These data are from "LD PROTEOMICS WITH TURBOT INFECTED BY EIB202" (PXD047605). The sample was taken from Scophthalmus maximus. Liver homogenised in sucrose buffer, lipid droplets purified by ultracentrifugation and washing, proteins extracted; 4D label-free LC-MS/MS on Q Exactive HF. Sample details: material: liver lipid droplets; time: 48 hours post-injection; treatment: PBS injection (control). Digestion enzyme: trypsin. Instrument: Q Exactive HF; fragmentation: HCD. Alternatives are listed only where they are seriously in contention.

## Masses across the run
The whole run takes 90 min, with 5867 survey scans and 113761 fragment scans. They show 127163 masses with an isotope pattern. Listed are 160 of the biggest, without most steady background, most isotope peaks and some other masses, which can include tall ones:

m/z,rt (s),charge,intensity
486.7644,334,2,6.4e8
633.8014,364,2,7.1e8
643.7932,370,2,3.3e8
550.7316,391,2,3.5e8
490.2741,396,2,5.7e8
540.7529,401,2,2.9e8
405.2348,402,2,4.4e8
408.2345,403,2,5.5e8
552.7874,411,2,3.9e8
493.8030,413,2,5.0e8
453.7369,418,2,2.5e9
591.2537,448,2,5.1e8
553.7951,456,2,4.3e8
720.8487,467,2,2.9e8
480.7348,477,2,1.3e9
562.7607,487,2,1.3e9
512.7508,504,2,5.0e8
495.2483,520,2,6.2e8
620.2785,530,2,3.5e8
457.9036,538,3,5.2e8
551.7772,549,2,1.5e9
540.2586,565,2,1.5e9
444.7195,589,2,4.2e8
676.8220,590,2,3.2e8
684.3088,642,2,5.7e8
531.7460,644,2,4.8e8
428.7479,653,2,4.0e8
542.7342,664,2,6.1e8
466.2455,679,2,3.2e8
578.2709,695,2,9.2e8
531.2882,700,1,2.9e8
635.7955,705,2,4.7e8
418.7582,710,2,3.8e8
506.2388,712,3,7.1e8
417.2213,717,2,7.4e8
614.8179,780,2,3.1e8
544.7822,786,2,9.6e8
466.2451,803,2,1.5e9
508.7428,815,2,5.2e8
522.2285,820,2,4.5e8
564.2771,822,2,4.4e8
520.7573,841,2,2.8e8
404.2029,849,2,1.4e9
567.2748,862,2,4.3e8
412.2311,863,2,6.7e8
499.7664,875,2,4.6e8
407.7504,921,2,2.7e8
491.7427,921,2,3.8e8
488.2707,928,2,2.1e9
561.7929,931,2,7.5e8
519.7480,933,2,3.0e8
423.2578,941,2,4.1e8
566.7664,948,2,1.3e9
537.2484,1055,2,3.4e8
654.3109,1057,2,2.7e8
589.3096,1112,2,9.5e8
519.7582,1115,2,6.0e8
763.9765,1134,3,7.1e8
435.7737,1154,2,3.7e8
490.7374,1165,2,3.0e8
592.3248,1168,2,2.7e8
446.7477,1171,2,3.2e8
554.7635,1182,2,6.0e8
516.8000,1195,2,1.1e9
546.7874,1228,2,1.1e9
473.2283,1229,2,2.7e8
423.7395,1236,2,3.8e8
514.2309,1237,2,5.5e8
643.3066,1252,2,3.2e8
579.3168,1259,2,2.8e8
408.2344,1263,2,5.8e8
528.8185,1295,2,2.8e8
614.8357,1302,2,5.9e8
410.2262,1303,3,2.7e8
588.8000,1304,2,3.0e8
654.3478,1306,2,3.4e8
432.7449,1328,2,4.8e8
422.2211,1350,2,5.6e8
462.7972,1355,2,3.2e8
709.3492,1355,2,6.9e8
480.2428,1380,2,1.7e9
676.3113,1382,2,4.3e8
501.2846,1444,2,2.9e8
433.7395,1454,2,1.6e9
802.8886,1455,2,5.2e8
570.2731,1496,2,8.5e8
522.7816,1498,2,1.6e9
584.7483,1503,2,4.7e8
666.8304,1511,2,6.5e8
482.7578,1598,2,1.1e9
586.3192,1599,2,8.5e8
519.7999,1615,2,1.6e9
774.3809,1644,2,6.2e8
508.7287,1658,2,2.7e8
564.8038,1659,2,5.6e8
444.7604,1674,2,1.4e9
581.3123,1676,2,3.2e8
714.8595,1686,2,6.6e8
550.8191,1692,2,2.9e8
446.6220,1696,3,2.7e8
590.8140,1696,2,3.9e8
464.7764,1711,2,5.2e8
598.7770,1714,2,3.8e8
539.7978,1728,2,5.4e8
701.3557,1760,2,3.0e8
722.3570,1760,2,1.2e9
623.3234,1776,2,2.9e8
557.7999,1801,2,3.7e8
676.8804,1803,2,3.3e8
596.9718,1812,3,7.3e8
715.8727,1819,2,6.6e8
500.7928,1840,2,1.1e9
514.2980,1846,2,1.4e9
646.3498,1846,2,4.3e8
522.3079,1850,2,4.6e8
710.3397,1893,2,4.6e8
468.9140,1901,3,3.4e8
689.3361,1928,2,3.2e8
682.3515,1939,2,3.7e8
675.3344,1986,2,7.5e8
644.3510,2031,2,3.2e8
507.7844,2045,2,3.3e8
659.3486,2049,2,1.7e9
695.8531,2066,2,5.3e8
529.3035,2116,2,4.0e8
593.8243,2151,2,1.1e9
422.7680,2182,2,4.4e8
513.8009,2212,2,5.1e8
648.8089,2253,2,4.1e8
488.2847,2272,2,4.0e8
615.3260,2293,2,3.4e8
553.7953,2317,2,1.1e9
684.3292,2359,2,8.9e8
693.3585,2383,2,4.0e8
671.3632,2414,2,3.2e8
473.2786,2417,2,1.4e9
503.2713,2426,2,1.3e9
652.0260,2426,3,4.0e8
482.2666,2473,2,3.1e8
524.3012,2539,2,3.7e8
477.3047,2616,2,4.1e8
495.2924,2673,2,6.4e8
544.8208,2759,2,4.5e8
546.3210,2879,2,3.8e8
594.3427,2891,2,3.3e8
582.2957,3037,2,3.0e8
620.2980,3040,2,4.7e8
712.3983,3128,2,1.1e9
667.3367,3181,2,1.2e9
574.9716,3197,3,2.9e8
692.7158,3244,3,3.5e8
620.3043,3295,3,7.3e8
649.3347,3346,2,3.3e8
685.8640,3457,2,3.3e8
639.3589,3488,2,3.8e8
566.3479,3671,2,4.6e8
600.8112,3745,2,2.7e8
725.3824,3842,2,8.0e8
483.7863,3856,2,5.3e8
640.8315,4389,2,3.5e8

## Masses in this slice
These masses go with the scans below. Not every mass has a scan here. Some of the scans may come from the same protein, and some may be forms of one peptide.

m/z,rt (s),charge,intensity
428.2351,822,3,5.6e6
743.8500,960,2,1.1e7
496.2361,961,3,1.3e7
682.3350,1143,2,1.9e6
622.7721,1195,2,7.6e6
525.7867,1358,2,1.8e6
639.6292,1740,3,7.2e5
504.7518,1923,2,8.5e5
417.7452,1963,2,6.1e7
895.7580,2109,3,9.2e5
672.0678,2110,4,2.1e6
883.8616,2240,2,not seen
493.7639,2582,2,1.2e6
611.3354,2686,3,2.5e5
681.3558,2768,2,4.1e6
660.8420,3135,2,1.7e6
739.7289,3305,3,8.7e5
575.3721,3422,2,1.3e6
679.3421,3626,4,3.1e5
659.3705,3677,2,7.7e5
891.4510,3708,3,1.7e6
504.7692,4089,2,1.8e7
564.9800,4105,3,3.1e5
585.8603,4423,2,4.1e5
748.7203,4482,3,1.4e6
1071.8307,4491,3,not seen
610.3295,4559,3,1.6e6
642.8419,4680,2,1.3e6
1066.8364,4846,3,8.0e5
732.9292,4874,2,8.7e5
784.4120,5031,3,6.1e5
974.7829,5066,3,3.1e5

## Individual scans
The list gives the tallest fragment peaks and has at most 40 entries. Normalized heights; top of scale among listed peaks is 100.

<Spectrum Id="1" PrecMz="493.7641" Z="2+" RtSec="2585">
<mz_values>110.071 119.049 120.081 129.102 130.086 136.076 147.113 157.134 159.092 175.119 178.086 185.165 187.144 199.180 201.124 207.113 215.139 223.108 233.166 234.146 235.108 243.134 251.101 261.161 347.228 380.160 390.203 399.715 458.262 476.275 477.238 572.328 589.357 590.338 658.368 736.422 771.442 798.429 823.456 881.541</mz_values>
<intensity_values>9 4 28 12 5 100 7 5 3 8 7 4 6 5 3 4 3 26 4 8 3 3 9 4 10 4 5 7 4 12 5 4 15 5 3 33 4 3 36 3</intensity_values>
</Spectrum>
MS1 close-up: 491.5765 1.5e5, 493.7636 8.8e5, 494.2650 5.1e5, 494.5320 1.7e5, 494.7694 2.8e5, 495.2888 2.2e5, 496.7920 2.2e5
Best candidate: YSFLELSK (0.99)
Assignments:
120.081 immonium F
129.102 y1-H2O
130.086 y1-NH3
136.076 immonium Y
147.113 y1
201.124 int. LS
207.113 int. SF-CO
215.139 int. LE-CO
223.108 a2
233.166 int. FL-CO
234.146 y2
235.108 int. SF
243.134 int. LE
251.101 b2
261.161 int. FL
347.228 y3
380.160 b3-H2O
390.203 int. FLE
458.262 y4-H2O
476.275 y4
477.238 int. SFLE
572.328 y5-NH3
589.357 y5
736.422 y6
823.456 y7

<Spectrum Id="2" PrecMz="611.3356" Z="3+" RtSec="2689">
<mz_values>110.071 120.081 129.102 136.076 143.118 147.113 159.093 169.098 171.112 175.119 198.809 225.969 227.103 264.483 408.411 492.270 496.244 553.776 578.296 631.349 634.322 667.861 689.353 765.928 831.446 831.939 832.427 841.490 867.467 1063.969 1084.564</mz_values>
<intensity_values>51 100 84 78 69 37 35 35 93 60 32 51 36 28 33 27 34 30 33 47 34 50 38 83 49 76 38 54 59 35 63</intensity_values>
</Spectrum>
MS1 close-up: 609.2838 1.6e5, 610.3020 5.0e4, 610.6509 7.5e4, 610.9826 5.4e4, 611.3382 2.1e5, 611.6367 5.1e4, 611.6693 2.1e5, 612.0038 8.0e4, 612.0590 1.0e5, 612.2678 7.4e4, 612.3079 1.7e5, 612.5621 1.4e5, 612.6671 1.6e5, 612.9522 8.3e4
Best candidate: VAMPVHLNEPLNTLQR (0.90)
Assignments:
110.071 immonium H
143.118 a2
171.112 b2
175.119 y1
631.349 y5
667.861 y11^2
765.928 y13^2
831.446 y14^2
841.490 y7
1084.564 y9

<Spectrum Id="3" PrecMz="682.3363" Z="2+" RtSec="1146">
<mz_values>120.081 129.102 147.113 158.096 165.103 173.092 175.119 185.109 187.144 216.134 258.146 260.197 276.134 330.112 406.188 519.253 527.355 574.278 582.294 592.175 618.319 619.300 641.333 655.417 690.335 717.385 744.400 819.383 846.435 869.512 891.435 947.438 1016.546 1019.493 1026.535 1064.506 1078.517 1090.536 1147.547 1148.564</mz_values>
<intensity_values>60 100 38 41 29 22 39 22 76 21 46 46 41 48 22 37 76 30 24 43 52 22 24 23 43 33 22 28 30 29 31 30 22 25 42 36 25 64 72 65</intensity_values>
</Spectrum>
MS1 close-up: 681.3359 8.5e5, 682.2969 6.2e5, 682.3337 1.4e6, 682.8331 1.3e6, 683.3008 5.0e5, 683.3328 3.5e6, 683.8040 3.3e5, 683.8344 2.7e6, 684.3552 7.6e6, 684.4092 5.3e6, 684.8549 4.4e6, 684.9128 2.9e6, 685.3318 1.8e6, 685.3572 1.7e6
Best candidate: EAM[Oxidation]M[Oxidation]DVQPAVLK (0.99)
Assignments:
129.102 y1-H2O
147.113 y1
173.092 a2
260.197 y2
330.112 b3-H2O
527.355 y5
582.294 y10^2
592.175 b5-H2O
655.417 y6
869.512 y8
1016.546 y9

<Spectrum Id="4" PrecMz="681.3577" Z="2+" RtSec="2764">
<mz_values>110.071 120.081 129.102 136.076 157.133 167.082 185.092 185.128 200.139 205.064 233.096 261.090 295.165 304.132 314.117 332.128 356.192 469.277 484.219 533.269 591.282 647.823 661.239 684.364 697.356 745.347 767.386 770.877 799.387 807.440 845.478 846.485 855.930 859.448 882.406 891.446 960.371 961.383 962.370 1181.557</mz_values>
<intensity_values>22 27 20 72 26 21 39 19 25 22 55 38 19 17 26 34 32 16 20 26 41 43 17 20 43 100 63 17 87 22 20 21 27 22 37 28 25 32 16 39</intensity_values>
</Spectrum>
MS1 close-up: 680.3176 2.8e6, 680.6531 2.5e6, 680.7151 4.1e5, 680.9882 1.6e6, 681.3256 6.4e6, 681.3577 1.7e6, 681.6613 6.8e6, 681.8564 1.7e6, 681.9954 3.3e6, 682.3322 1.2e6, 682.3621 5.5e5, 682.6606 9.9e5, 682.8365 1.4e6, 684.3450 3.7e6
Best candidate: NIQIAGSPSAQIY (0.70)
Assignments:
136.076 immonium Y
200.139 a2
295.165 y2
356.192 b3
469.277 b4
684.364 b7

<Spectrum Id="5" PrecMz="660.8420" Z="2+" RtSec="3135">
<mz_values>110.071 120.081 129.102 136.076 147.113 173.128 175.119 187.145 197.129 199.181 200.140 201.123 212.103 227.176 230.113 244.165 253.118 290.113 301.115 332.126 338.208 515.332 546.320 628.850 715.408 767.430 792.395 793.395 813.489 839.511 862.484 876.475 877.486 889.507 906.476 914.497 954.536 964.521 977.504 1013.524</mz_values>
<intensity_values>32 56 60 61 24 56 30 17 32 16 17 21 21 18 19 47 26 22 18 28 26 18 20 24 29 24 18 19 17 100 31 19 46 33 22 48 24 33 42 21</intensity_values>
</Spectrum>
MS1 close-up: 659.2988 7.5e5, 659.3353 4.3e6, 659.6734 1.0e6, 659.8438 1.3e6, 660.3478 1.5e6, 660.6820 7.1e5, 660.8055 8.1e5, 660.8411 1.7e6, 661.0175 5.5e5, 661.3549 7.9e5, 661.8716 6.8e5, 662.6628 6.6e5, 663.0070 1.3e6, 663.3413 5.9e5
Best candidate: YGSVFTVYLGSK (0.90)
Assignments:
120.081 immonium F
129.102 y1-H2O
136.076 immonium Y
147.113 y1
290.113 b3-H2O
767.430 y7
914.497 y8

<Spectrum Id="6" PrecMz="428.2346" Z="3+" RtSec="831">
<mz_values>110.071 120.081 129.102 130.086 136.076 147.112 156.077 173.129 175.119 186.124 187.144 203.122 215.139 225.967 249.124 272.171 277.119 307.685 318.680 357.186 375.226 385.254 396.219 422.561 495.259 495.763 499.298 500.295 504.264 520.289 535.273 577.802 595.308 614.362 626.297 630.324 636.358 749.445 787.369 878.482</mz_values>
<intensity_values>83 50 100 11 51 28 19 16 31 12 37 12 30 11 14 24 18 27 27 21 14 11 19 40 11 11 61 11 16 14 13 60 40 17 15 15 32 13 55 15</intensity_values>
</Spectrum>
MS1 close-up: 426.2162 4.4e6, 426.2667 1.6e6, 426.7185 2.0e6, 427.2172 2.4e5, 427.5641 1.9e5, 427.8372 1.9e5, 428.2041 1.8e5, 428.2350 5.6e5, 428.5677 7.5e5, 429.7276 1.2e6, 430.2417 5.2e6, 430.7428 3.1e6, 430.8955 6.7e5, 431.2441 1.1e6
Best candidate: KFEELHNLPR (0.99)
Assignments:
110.071 immonium H
120.081 immonium F
175.119 y1
249.124 int. FE-CO
272.171 y2
277.119 int. FE
318.680 y5^2
375.226 y6^2
385.254 y3
422.561 precursor-NH3^3
495.259 y8-H2O^2
495.763 y8-H2O^2 13C
499.298 y4
504.264 y8^2
577.802 y9^2
630.324 b5-NH3
636.358 y5
749.445 y6
878.482 y7

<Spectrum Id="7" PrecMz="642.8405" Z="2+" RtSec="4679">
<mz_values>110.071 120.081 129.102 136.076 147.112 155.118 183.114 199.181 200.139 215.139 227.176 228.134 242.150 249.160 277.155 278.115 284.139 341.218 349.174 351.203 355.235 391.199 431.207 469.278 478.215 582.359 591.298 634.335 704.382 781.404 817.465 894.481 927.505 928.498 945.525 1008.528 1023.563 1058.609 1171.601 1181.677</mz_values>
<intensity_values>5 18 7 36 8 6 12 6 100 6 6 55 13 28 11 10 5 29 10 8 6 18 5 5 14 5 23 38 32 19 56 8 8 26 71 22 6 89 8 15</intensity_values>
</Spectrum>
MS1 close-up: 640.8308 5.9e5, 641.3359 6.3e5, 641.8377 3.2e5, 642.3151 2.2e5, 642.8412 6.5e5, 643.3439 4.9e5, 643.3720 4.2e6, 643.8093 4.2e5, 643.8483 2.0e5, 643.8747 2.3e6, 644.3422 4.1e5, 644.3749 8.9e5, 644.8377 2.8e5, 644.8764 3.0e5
Best candidate: IYNLFPWFGK (0.99)
Assignments:
120.081 immonium F
129.102 y1-H2O
136.076 immonium Y
147.112 y1
249.160 a2
277.155 b2
351.203 y3
391.199 b3
431.207 int. FPW
634.335 y5
781.404 y6
894.481 y7
1008.528 y8
1171.601 y9

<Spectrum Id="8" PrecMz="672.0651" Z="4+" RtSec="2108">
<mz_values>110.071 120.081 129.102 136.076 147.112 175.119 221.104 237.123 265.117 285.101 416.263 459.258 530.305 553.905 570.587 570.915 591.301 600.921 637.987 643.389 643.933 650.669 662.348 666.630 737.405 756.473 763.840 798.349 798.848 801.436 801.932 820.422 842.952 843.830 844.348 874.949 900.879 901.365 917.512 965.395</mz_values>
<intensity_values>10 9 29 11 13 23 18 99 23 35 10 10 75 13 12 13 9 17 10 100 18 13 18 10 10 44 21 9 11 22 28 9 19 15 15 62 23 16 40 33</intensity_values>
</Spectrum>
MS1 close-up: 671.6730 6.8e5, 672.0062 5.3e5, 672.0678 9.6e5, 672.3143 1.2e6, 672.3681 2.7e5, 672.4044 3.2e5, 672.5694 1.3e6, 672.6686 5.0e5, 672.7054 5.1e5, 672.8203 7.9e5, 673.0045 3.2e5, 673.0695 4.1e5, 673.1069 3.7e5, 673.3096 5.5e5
Best candidate: M[Oxidation]HPDLSPHLHTDEC[Carbamidomethyl]NELINQLR (0.90)
Assignments:
110.071 immonium H
175.119 y1
221.104 b2-CH4SO
285.101 b2
416.263 y3
530.305 y4
600.921 b15^3
643.389 y5
643.933 b16^3
756.473 y6
763.840 b13^2
900.879 b15^2
965.395 b16^2

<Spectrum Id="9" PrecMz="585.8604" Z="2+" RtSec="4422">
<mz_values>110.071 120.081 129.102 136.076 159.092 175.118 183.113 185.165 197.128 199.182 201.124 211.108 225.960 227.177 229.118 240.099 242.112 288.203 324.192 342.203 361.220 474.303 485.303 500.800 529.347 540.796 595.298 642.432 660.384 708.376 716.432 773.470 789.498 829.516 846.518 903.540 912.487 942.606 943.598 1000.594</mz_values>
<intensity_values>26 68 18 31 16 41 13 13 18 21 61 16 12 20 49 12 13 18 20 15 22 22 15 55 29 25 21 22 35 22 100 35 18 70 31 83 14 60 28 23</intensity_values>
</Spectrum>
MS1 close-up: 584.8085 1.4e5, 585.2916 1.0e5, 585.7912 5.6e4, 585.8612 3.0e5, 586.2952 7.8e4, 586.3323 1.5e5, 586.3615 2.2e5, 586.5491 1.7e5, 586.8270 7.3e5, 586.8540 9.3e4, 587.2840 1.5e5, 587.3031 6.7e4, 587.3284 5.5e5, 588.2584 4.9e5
Best candidate: EVLLELLVSR (0.99)
Assignments:
175.118 y1
201.124 a2
211.108 b2-H2O
229.118 b2
324.192 b3-H2O
342.203 b3
361.220 y3
474.303 y4
716.432 y6
829.516 y7
942.606 y8

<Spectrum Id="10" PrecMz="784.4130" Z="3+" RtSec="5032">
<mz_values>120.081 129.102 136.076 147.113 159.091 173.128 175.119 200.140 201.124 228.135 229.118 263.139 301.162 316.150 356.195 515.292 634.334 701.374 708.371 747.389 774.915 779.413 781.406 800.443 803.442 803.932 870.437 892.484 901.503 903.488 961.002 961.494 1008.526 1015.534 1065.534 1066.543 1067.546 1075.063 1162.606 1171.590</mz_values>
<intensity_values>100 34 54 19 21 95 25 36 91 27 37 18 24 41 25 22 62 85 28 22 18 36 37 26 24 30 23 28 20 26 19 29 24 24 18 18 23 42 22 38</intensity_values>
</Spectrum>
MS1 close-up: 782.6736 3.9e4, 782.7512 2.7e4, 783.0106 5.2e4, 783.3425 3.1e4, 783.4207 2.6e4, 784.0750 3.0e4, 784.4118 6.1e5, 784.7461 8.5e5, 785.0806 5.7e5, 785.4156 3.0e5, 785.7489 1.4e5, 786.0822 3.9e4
Against scan 7, this peptide measures about 1066.55 Da heavier. Shared peaks include that scan's y1, y5, y8 and y9.
Best candidate: NIQIAGSPSAQIYNLFPWFGK (0.90)
Assignments:
120.081 immonium F
129.102 y1-H2O
136.076 immonium Y
147.113 y1
159.091 immonium W
200.140 a2
228.135 b2
356.195 b3
634.334 y5
781.406 b8
1008.526 y8
1067.546 b11
1162.606 b12-H2O
1171.590 y9

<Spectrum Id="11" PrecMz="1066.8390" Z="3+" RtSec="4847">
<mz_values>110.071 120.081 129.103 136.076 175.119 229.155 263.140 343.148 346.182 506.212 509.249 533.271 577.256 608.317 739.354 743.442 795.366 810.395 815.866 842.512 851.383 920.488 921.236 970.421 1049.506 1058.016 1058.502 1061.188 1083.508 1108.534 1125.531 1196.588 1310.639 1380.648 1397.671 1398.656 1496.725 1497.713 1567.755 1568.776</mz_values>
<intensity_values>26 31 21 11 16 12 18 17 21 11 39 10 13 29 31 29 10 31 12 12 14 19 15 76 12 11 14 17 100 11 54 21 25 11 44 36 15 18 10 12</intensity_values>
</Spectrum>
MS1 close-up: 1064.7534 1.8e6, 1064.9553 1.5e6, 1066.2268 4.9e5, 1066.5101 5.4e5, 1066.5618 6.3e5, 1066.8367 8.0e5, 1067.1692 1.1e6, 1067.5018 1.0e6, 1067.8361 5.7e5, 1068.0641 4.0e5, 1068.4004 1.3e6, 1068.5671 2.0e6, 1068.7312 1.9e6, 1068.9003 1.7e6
Best candidate: FKGEAFDTTQPMNYAVSNIIC[Carbamidomethyl]AMVYGNR selected as M+1 (0.98)
Assignments:
120.081 immonium F
136.076 immonium Y
175.119 y1
263.140 int. VY
346.182 y3
509.249 y4
533.271 b5
608.317 y5
739.354 y6
795.366 b7
810.395 y7
815.866 b14^2
851.383 b15^2
970.421 y8
1083.508 y9
1125.531 b10
1196.588 y10
1310.639 y11
1380.648 y12-NH3
1397.671 y12
1496.725 y13
1567.755 y14

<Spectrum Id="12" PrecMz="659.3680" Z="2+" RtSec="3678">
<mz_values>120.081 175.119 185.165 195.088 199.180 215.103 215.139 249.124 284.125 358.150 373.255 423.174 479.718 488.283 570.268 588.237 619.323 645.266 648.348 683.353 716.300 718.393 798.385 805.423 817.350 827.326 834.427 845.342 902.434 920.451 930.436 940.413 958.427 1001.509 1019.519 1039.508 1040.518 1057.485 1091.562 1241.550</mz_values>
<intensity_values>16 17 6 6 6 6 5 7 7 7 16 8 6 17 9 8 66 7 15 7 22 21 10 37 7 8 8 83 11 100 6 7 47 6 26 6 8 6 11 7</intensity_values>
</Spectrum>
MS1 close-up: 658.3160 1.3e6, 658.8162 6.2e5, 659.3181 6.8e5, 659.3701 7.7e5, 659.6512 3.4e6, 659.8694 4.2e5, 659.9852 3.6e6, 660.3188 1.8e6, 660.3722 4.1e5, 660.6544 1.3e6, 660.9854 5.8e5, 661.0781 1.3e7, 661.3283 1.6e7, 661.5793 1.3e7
Best candidate: ILSGLWPVYGGR (0.90)
Assignments:
175.119 y1
199.180 a2
648.348 y6
834.427 y7
1091.562 y10
Likely also present: GHYTEGAELVDSVMDVVR (3+), giving b2 195.088, b3 358.150, y3 373.255, y4 488.283, b5 588.237, y5 619.323, b6 645.266, b7 716.300, y6 718.393, y7 805.423, b8 845.342, y8 920.451, b9 958.427, y9 1019.519

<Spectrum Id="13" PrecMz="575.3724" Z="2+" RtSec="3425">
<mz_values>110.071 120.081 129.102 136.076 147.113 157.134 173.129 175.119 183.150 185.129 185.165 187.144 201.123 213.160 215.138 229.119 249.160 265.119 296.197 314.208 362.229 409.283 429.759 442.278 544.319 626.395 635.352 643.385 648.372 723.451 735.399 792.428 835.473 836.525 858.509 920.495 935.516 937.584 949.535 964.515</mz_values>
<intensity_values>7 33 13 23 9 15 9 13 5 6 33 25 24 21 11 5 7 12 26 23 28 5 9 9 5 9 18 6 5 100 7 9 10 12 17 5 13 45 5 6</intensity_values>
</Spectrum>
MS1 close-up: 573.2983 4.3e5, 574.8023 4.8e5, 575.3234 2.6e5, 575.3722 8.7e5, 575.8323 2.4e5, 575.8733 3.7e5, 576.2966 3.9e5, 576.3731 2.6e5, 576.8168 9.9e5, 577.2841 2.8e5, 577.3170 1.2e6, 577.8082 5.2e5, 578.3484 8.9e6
Best candidate: VITLPPIIQR (0.90)
Assignments:
175.119 y1
185.165 a2
187.144 int. IT-CO
213.160 b2
215.138 int. IT
296.197 b3-H2O
314.208 b3
362.229 y6^2
409.283 b4-H2O
626.395 y5
723.451 y6
937.584 y8

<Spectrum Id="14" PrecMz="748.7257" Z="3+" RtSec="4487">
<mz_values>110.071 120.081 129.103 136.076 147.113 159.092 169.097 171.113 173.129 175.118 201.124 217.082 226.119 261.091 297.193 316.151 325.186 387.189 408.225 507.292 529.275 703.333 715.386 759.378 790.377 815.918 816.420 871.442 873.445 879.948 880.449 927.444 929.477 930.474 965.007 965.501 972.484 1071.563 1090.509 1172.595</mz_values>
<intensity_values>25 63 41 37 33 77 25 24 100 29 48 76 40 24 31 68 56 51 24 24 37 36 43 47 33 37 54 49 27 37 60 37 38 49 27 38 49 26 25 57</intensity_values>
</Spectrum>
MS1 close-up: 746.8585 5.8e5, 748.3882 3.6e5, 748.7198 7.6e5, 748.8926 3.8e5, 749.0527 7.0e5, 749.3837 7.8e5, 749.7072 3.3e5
Best candidate: TDVAVQIISNLYHNFPEQR (0.90)
Assignments:
110.071 immonium H
120.081 immonium F
136.076 immonium Y
171.113 int. VA
173.129 int. IS-CO
175.118 y1
201.124 int. IS
217.082 b2
316.151 b3
387.189 b4
529.275 y4
759.378 y12^2
790.377 y6
815.918 y13^2
816.420 y13^2 13C
871.442 y14-NH3^2
879.948 y14^2
880.449 y14^2 13C
927.444 y7
929.477 y15^2
965.007 y16^2
965.501 y16^2 13C
1090.509 y8

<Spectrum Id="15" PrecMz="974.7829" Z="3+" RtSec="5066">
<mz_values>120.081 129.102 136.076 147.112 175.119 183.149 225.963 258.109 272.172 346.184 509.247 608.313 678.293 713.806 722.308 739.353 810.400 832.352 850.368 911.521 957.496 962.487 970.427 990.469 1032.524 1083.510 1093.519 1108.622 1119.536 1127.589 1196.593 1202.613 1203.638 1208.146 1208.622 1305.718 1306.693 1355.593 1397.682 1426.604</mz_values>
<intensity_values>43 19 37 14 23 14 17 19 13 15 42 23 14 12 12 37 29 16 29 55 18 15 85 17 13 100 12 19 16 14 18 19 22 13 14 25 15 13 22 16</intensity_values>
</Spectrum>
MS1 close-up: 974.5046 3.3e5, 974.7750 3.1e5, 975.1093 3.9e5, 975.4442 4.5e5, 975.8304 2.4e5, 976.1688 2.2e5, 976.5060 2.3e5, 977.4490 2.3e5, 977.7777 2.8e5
Best candidate: GEAFDTTQPMNYAVSNIIC[Carbamidomethyl]AMVYGNR (0.99)
Assignments:
120.081 immonium F
136.076 immonium Y
175.119 y1
258.109 b3
346.184 y3
509.247 y4
608.313 y5
722.308 b7
739.353 y6
810.400 y7
832.352 b8-H2O
850.368 b8
970.427 y8
1083.510 y9
1196.593 y10
1397.682 y12
1426.604 b13

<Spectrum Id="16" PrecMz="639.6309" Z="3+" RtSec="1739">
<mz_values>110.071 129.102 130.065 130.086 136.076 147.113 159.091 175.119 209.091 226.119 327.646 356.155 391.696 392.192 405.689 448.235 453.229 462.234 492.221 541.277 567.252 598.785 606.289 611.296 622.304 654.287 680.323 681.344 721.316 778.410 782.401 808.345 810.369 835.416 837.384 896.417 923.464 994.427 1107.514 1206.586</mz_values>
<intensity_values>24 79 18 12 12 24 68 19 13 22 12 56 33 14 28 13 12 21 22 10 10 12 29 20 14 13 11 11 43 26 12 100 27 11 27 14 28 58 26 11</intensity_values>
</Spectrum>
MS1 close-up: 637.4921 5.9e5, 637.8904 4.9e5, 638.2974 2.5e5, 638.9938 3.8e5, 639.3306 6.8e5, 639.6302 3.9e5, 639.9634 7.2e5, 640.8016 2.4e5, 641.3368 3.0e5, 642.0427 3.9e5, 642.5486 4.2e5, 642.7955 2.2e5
Best candidate: DKSEGHGVLWSN[Deamidated]GESWK (0.99)
Assignments:
110.071 immonium H
129.102 y1-H2O
130.086 y1-NH3
147.113 y1
159.091 immonium W
226.119 b2-H2O
327.646 b6^2
356.155 b7^2
405.689 b8^2
453.229 b9-H2O^2
462.234 b9^2
598.785 b11^2
606.289 y5
654.287 b6
721.316 y6
808.345 y7
810.369 b8
837.384 y15^2
923.464 b9
994.427 y8
1107.514 y9
1206.586 y10

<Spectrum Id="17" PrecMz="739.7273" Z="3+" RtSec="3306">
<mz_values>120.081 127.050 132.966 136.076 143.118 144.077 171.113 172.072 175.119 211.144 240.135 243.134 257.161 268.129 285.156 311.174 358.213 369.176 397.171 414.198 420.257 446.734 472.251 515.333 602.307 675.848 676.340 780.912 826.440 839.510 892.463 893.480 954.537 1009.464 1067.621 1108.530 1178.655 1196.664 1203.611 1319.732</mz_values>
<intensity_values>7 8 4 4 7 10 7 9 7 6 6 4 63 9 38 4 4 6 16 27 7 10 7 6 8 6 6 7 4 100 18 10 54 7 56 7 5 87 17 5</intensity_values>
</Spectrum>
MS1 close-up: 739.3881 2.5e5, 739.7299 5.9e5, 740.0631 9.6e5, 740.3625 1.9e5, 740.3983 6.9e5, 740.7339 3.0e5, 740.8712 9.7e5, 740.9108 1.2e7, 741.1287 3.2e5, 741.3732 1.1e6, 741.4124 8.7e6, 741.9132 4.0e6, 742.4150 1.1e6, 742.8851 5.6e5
Best candidate: AVASLNTPLFPVDPSVHPAER (0.90)
Assignments:
120.081 immonium F
143.118 a2
171.113 b2
175.119 y1
311.174 b4-H2O
446.734 y8^2
472.251 y4
602.307 y11^2
675.848 y12^2
780.912 y14^2
892.463 y8
1203.611 y11

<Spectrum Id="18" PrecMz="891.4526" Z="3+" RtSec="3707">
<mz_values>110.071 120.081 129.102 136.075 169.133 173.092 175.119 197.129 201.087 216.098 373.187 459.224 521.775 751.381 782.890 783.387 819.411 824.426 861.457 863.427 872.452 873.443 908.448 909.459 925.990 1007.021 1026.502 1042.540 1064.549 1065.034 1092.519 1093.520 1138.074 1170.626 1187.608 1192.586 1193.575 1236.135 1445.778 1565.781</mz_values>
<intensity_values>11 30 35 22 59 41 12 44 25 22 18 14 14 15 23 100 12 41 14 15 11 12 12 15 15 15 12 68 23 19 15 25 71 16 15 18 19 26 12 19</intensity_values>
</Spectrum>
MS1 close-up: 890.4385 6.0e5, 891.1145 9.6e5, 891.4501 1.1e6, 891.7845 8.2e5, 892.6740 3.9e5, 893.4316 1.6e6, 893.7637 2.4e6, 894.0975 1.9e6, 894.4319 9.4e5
Best candidate: AEPVFDYQLYFQKPGVAEAELEK selected as M+1 (0.90)
Assignments:
120.081 immonium F
129.102 y1-H2O
136.075 immonium Y
173.092 a2
201.087 b2
459.224 int. PVFD
521.775 y10^2
824.426 y21^3
861.457 y15^2
1007.021 y17^2
1042.540 y10
1064.549 y18^2
1138.074 y19^2
1170.626 y11
1187.608 y20^2
1236.135 y21^2
1445.778 y13

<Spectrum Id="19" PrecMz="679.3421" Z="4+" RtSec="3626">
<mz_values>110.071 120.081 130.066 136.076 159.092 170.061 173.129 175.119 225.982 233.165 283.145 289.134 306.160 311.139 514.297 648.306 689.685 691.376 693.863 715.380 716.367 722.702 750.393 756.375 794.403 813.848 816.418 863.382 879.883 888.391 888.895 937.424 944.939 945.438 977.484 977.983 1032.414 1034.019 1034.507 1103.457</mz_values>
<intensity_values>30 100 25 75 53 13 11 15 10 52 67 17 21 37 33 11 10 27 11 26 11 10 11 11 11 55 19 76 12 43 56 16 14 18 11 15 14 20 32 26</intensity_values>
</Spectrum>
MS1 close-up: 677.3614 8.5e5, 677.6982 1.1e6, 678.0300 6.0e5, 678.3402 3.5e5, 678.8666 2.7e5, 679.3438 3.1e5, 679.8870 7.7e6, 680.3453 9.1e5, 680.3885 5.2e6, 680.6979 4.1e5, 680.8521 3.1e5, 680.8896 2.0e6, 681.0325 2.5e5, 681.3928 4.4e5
Best candidate: WFNTVLDDSHLVVSC[Carbamidomethyl]HLSSLTQR (0.90)
Assignments:
110.071 immonium H
120.081 immonium F
159.092 immonium W
175.119 y1
306.160 a2
648.306 b5
689.685 y18^3
691.376 y6
693.863 y12^2
722.702 y19^3
750.393 y13^2
756.375 y20^3
794.403 y21^3
977.484 y17^2
977.983 y17^2 13C
1034.019 y18^2

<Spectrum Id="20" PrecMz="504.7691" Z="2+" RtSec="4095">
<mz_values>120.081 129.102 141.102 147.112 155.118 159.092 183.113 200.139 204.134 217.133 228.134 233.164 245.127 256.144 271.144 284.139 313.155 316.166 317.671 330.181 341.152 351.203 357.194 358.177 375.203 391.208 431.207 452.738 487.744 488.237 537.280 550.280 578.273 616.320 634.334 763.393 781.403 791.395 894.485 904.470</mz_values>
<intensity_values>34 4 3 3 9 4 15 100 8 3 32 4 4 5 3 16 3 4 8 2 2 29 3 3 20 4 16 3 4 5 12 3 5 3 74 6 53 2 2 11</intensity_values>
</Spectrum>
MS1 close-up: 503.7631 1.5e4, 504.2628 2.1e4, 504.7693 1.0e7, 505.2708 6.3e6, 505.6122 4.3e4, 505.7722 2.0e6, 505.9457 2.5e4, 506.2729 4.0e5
Relative to scan 7, the neutral mass is about 276.14 Da lighter. The peaks in common include that scan's y1, y3, y5, y6 and y7.
Best candidate: NLFPWFGK (0.99)
Assignments:
120.081 immonium F
129.102 y1-H2O
147.112 y1
159.092 immonium W
200.139 a2
204.134 y2
217.133 int. FP-CO
228.134 b2
245.127 int. FP
256.144 int. PW-CO
284.139 int. PW
317.671 y5^2
351.203 y3
357.194 b3-H2O
358.177 b3-NH3
375.203 b3
391.208 y6^2
431.207 int. FPW
537.280 y4
578.273 int. FPWF
634.334 y5
781.403 y6
894.485 y7

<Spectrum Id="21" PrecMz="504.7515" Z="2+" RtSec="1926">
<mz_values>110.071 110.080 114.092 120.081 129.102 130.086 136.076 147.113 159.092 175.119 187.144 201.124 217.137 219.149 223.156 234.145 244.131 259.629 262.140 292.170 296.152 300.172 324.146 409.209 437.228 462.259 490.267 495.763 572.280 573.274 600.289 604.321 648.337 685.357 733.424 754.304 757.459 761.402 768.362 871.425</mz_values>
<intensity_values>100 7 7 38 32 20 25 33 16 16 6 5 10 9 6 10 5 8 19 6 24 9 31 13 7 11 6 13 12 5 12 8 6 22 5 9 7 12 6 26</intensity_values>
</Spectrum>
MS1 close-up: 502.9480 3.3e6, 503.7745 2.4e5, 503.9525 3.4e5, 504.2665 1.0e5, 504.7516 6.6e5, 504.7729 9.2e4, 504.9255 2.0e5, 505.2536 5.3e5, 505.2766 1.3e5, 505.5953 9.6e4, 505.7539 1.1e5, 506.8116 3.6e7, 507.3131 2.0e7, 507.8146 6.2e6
Best candidate: HWLYFDK (0.99)
Assignments:
110.071 immonium H
120.081 immonium F
129.102 y1-H2O
130.086 y1-NH3
136.076 immonium Y
147.113 y1
159.092 immonium W
244.131 y2-H2O
262.140 y2
296.152 a2
300.172 int. WL
324.146 b2
409.209 y3
437.228 b3
600.289 b4
685.357 y5

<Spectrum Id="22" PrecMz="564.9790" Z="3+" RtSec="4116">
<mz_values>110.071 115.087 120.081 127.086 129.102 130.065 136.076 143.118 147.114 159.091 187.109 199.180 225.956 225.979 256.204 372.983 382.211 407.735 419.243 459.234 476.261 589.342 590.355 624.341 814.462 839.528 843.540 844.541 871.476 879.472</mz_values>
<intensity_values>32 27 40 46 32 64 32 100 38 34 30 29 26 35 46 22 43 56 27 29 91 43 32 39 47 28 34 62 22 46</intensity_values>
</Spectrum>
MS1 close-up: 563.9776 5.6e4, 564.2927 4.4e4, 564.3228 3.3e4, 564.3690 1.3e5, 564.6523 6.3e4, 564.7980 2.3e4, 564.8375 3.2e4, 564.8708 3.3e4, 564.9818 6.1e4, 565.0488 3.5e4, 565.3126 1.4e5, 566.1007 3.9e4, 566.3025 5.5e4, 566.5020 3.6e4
Best candidate: unknown

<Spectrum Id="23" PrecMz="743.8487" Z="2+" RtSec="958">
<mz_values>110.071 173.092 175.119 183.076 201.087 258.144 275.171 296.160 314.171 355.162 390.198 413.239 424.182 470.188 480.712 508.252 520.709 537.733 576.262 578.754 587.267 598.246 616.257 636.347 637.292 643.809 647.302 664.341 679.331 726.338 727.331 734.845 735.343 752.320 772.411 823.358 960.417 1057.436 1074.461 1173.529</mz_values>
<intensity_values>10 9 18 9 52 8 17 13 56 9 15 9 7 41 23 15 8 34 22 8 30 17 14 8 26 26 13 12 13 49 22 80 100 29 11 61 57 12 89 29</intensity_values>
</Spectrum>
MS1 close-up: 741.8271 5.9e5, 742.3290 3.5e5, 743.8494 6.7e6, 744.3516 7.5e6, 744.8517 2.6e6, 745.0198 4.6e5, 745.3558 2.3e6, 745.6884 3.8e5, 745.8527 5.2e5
Best candidate: EALVNHADEFGER (0.99)
Assignments:
110.071 immonium H
173.092 a2
175.119 y1
183.076 b2-H2O
201.087 b2
296.160 b3-H2O
314.171 b3
413.239 b4
480.712 y8^2
508.252 y4
537.733 y9^2
578.754 y10-NH3^2
587.267 y10^2
636.347 a6
637.292 y5
643.809 y11^2
664.341 b6
679.331 y12^2
734.845 precursor-H2O^2
735.343 precursor-NH3^2
752.320 y6
823.358 y7
960.417 y8
1057.436 y9-NH3
1074.461 y9
1173.529 y10

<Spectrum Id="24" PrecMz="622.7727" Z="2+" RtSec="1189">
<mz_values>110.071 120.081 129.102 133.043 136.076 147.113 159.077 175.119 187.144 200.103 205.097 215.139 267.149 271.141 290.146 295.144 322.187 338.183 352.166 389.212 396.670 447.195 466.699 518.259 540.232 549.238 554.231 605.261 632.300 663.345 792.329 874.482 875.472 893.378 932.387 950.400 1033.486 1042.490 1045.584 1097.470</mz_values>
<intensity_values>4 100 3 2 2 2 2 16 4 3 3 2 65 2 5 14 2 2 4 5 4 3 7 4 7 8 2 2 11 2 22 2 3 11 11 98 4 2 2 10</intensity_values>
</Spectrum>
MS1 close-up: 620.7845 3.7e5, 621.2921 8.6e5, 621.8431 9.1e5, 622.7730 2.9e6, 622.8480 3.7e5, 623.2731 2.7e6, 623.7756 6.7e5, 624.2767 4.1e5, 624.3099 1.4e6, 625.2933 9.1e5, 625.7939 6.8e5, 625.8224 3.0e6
Best candidate: FFGTC[Carbamidomethyl]NEVDR (0.99)
Assignments:
120.081 immonium F
133.043 immonium C(cam)
159.077 int. GT
175.119 y1
205.097 int. FG
267.149 a2
290.146 y2
295.144 b2
352.166 b3
389.212 y3
396.670 y6^2
447.195 y7^2
466.699 y8-H2O^2
518.259 y4
540.232 y9-H2O^2
549.238 y9^2
632.300 y5
792.329 y6
893.378 y7
932.387 y8-H2O
950.400 y8
1097.470 y9

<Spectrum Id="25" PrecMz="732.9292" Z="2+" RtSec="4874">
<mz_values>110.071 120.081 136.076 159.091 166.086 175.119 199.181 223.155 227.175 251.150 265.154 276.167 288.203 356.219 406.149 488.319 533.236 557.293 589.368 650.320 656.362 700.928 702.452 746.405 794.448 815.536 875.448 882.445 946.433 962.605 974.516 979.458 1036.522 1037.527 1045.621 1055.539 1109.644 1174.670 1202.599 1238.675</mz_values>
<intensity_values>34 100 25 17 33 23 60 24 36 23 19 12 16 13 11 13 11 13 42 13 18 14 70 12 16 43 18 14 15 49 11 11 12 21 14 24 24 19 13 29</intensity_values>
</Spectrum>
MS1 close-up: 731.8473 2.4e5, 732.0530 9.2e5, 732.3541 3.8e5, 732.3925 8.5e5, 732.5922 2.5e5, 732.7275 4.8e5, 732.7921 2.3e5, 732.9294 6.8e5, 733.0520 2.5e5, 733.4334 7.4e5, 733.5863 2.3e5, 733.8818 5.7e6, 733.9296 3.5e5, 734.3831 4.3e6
Best candidate: M[Oxidation]ELFLITVTLLR (0.40)
Assignments:
120.081 immonium F
175.119 y1
288.203 y2
650.320 b5
700.928 precursor-CH4SO^2
702.452 y6
815.536 y7

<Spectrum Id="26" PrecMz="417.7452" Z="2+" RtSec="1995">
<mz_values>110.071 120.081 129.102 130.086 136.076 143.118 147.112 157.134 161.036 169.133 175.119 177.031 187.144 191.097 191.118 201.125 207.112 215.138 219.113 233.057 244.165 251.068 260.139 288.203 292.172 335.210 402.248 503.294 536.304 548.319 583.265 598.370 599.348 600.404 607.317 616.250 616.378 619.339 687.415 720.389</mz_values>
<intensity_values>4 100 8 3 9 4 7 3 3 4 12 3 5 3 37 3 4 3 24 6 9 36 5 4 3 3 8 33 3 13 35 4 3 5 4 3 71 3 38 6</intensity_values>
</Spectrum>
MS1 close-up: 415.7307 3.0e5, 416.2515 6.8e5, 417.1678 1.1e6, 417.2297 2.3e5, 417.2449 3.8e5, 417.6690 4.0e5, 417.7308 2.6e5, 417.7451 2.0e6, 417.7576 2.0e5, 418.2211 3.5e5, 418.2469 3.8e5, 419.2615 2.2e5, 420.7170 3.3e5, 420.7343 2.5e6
Best candidate: FALTNLR (0.99)
Assignments:
120.081 immonium F
175.119 y1
187.144 int. LT-CO
191.118 a2
215.138 int. LT
219.113 b2
288.203 y2
335.210 y6-H2O^2
402.248 y3
503.294 y4
598.370 y5-H2O
599.348 y5-NH3
616.378 y5
687.415 y6

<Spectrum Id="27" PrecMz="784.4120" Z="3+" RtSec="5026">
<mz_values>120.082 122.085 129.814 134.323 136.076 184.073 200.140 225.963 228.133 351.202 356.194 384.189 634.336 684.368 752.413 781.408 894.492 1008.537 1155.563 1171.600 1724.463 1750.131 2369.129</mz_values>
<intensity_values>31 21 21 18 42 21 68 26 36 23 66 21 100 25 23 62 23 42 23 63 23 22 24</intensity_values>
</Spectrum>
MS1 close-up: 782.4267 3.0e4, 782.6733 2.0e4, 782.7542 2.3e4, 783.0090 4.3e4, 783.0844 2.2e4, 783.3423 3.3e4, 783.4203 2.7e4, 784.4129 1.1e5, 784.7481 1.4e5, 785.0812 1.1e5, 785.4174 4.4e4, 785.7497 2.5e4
Same precursor as scan 10 and at about the same time. Recurring here: scan 10's b2, b3, b8, y5, y8 and y9.
Best candidate: NIQIAGSPSAQIYNLFPWFGK (0.90)
Assignments:
120.082 immonium F
136.076 immonium Y
200.140 a2
228.133 b2
351.202 y3
356.194 b3
384.189 int. PSAQ
634.336 y5
684.368 b7
781.408 b8
894.492 y7
1008.537 y8
1171.600 y9

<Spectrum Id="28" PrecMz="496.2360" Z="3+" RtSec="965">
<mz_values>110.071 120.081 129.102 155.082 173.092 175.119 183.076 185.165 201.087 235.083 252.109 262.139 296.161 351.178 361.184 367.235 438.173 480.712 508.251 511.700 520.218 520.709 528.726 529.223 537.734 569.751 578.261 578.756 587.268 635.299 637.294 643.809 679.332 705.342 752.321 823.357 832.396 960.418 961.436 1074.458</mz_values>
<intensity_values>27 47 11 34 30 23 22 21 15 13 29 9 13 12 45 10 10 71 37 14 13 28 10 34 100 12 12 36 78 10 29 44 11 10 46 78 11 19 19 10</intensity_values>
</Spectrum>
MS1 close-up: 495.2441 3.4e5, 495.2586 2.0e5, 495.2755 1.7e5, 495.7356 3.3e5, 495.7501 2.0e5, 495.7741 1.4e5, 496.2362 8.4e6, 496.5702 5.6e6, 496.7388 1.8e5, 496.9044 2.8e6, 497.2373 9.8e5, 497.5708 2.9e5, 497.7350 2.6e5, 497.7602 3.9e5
Same neutral mass as scan 23, at another charge and at about the same time. Shared peaks include scan 23's y7, y8, y8^2, y9, y9^2, y10^2, y11^2 and y12^2.
Best candidate: EALVNHADEFGER (0.99)
Assignments:
110.071 immonium H
120.081 immonium F
173.092 a2
175.119 y1
183.076 b2-H2O
201.087 b2
252.109 int. NH
296.161 b3-H2O
351.178 int. VNH
361.184 y3
438.173 int. NHAD
480.712 y8^2
508.251 y4
528.726 y9-H2O^2
529.223 y9-NH3^2
537.734 y9^2
578.261 y10-H2O^2
578.756 y10-NH3^2
587.268 y10^2
635.299 y11-NH3^2
637.294 y5
643.809 y11^2
679.332 y12^2
752.321 y6
823.357 y7
832.396 b8-H2O
960.418 y8
961.436 b9-H2O
1074.458 y9

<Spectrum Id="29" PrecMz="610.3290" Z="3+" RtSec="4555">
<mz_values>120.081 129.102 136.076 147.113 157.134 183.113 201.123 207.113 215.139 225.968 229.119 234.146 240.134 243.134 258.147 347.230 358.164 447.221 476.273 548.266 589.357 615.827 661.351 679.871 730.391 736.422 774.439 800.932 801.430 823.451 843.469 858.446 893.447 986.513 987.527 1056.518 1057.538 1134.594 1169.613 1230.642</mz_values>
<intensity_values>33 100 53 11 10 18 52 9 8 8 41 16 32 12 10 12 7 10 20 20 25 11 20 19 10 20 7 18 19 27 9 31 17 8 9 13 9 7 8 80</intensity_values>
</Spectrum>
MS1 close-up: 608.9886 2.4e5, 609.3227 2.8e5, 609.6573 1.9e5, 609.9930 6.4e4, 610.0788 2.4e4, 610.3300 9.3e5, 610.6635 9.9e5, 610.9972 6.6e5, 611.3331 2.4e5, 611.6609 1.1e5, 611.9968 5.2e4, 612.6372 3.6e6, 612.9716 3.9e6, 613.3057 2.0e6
Against scan 1, this peptide measures about 842.45 Da heavier. The peaks in common include scan 1's y1, y2, y3, y4, y5, y6 and y7.
Best candidate: LDLEKPFYSFLELSK (0.99)
Assignments:
120.081 immonium F
129.102 y1-H2O
136.076 immonium Y
147.113 y1
201.123 a2
215.139 int. LE-CO
229.119 b2
234.146 y2
240.134 int. EK-H2O
243.134 int. LE
258.147 int. EK
347.230 y3
358.164 int. DLE
476.273 y4
589.357 y5
615.827 y10^2
679.871 y11^2
736.422 y6
800.932 y13^2
801.430 y13^2 13C
823.451 y7
843.469 b7
858.446 y14^2
986.513 y8
1230.642 y10

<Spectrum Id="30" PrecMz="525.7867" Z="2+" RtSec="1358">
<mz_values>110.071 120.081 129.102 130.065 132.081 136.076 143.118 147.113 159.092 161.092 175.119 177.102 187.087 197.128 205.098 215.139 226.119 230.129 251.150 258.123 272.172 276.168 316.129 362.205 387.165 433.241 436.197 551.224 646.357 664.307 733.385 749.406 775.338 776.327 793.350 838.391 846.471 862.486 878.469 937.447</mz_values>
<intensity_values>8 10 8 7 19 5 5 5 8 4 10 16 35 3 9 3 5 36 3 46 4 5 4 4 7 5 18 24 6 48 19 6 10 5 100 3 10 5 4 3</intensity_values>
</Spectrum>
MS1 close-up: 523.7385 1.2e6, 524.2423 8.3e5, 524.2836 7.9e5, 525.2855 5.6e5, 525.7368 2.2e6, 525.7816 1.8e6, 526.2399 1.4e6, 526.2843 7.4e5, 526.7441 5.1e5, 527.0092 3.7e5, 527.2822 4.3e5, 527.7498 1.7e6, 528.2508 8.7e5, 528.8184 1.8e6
Best candidate: GFLSNVASQK (0.85)
Assignments:
120.081 immonium F
129.102 y1-H2O
147.113 y1
177.102 a2
187.087 b2-H2O
205.098 b2
362.205 y3
433.241 y4
646.357 y6
733.385 y7
846.471 y8
Likely also present: AWELDTC[Carbamidomethyl]R (2+), giving y1 175.119, b2 258.123, b3 387.165, y3 436.197, y4 551.224, y5 664.307, y6 793.350

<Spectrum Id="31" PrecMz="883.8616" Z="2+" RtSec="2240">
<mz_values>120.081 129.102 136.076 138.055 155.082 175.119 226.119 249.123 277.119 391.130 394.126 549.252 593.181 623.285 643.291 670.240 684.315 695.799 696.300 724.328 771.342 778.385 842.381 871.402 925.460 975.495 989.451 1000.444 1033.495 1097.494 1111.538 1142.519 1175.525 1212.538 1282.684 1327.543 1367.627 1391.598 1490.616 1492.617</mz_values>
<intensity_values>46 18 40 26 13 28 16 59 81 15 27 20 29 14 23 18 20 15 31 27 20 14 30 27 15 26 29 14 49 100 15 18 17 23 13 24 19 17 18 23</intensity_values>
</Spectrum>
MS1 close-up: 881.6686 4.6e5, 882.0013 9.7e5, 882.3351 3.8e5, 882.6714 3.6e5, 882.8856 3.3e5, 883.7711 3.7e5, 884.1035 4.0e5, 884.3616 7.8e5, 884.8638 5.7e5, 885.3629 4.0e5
Best candidate: FEYDDPEFTSM[Oxidation]VDR (0.99)
Assignments:
120.081 immonium F
136.076 immonium Y
175.119 y1
249.123 a2
277.119 b2
394.126 int. YDD
549.252 y9^2
623.285 y5
670.240 b5
724.328 y6
871.402 y7
1000.444 y8
1033.495 y9-CH4SO
1097.494 y9
1212.538 y10
1327.543 y11
1490.616 y12

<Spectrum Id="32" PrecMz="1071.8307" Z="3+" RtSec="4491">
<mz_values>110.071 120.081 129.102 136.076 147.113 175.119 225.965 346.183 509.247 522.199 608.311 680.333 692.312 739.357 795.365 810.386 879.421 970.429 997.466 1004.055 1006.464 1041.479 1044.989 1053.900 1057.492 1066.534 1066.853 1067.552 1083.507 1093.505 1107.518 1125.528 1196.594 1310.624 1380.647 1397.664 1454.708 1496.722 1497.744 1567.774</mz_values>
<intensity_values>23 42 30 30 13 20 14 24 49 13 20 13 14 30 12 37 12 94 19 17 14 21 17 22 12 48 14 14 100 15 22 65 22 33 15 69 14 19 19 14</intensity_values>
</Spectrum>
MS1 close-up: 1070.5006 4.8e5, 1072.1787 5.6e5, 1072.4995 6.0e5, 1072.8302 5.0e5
Compared with scan 15, this peptide measures about 291.14 Da heavier. Recurring here: scan 15's y4, y5, y6, y7, y8, y9, y10 and y12.
Best candidate: FKGEAFDTTQPM[Oxidation]NYAVSNIIC[Carbamidomethyl]AMVYGNR (0.99)
Assignments:
120.081 immonium F
136.076 immonium Y
175.119 y1
346.183 y3
509.247 y4
522.199 int. PM[Oxidation]NY
608.311 y5
680.333 b6
692.312 int. PM[Oxidation]NYAV
739.357 y6
795.365 b7
810.386 y7
970.429 y8
997.466 b9
1044.989 y18^2
1057.492 b19-NH3^2
1083.507 y9
1107.518 b10-H2O
1125.528 b10
1196.594 y10
1310.624 y11
1380.647 y12-NH3
1397.664 y12
1496.722 y13
1567.774 y14

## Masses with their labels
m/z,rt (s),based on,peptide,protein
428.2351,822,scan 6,KFEELHNLPR,ephx2
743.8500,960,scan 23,EALVNHADEFGER,Putative cytochrome P450 2K4-like (A0A2U9CUV9)
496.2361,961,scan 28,EALVNHADEFGER,Putative cytochrome P450 2K4-like (A0A2U9CUV9)
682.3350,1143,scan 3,EAM[Oxidation]M[Oxidation]DVQPAVLK,ephx2
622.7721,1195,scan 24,FFGTC[Carbamidomethyl]NEVDR,COX assembly mitochondrial protein (A0A2U9BCH9)
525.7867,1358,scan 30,GFLSNVASQK,ephx2
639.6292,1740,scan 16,DKSEGHGVLWSN[Deamidated]GESWK,Putative cytochrome P450 2K4-like (A0A2U9CUV9)
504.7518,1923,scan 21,HWLYFDK,Putative heat shock 70 kDa protein 12B (A0A2U9BAV7)
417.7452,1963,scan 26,FALTNLR,Putative cytochrome P450 2K4-like (A0A2U9CUV9)
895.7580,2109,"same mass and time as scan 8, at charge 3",M[Oxidation]HPDLSPHLHTDEC[Carbamidomethyl]NELINQLR,COX assembly mitochondrial protein (A0A2U9BCH9)
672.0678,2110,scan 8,M[Oxidation]HPDLSPHLHTDEC[Carbamidomethyl]NELINQLR,COX assembly mitochondrial protein (A0A2U9BCH9)
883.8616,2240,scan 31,FEYDDPEFTSM[Oxidation]VDR,Putative cytochrome P450 2K4-like (A0A2U9CUV9)
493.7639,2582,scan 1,YSFLELSK,Putative cytochrome P450 2K4-like (A0A2U9CUV9)
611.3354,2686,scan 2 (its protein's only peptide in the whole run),VAMPVHLNEPLNTLQR,Oxysterol-binding protein (A0A8D3DE47) (rests on one peptide)
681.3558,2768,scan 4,NIQIAGSPSAQIY (uncertain),"Putative cytochrome P450 2K4-like (A0A2U9CUV9), if the peptide is right"
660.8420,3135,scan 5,YGSVFTVYLGSK,Putative cytochrome P450 2K4-like (A0A2U9CUV9)
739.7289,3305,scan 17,AVASLNTPLFPVDPSVHPAER,ephx2
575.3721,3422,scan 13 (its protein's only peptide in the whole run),VITLPPIIQR,Malic enzyme (A0A6A4S340) (rests on one peptide)
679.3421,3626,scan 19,WFNTVLDDSHLVVSC[Carbamidomethyl]HLSSLTQR,AQR
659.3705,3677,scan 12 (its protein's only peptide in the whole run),ILSGLWPVYGGR,ATP-binding cassette sub-family D member 2-like (A0A8D3E9T5) (rests on one peptide)
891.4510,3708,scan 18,AEPVFDYQLYFQKPGVAEAELEK selected as M+1,ephx2
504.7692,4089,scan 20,NLFPWFGK,Putative cytochrome P450 2K4-like (A0A2U9CUV9)
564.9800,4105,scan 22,unassigned,-
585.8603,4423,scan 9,EVLLELLVSR,AQR
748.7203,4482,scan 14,TDVAVQIISNLYHNFPEQR,AQR
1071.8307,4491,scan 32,FKGEAFDTTQPM[Oxidation]NYAVSNIIC[Carbamidomethyl]AMVYGNR,Putative cytochrome P450 2K4-like (A0A2U9CUV9)
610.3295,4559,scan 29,LDLEKPFYSFLELSK,Putative cytochrome P450 2K4-like (A0A2U9CUV9)
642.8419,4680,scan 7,IYNLFPWFGK,Putative cytochrome P450 2K4-like (A0A2U9CUV9)
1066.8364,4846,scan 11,FKGEAFDTTQPMNYAVSNIIC[Carbamidomethyl]AMVYGNR selected as M+1,Putative cytochrome P450 2K4-like (A0A2U9CUV9)
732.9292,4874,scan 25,M[Oxidation]ELFLITVTLLR (only a guess),"a variant or close relative of Putative cytochrome P450 2K4-like (A0A2U9CUV9), if the peptide is right"
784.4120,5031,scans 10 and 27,NIQIAGSPSAQIYNLFPWFGK,Putative cytochrome P450 2K4-like (A0A2U9CUV9)
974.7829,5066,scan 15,GEAFDTTQPMNYAVSNIIC[Carbamidomethyl]AMVYGNR,Putative cytochrome P450 2K4-like (A0A2U9CUV9)

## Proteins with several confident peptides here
- Scans 1, 5, 7, 10, 11, 15, 16, 20, 23, 26, 27, 28, 29, 31 and 32: 12 peptides of Putative cytochrome P450 2K4-like (SMAX5B_000077, A0A2U9CUV9). These scans cover residues 38-52, 54-65, 78-90, 98-114, 119-125, 152-193 and 197-217 of its 1436 residues. Scans 4 and 25 may belong here too.
- Scans 3, 6, 17, 18 and 30: 5 peptides of AB hydrolase-1 domain-containing protein (ephx2, A0A8D2ZMU2). These scans cover residues 55-74, 125-136, 382-402 and 405-427 of its 590 residues.
- Scans 8 and 24: 2 peptides of COX assembly mitochondrial protein (SMAX5B_012467, A0A2U9BCH9). These scans cover residues 1-22 and 33-42 of its 79 residues.
- Scans 9, 14 and 19: 3 peptides of RNA helicase aquarius (AQR, A0A8D3CUG8). These scans cover residues 292-314, 424-433 and 844-862 of its 1480 residues.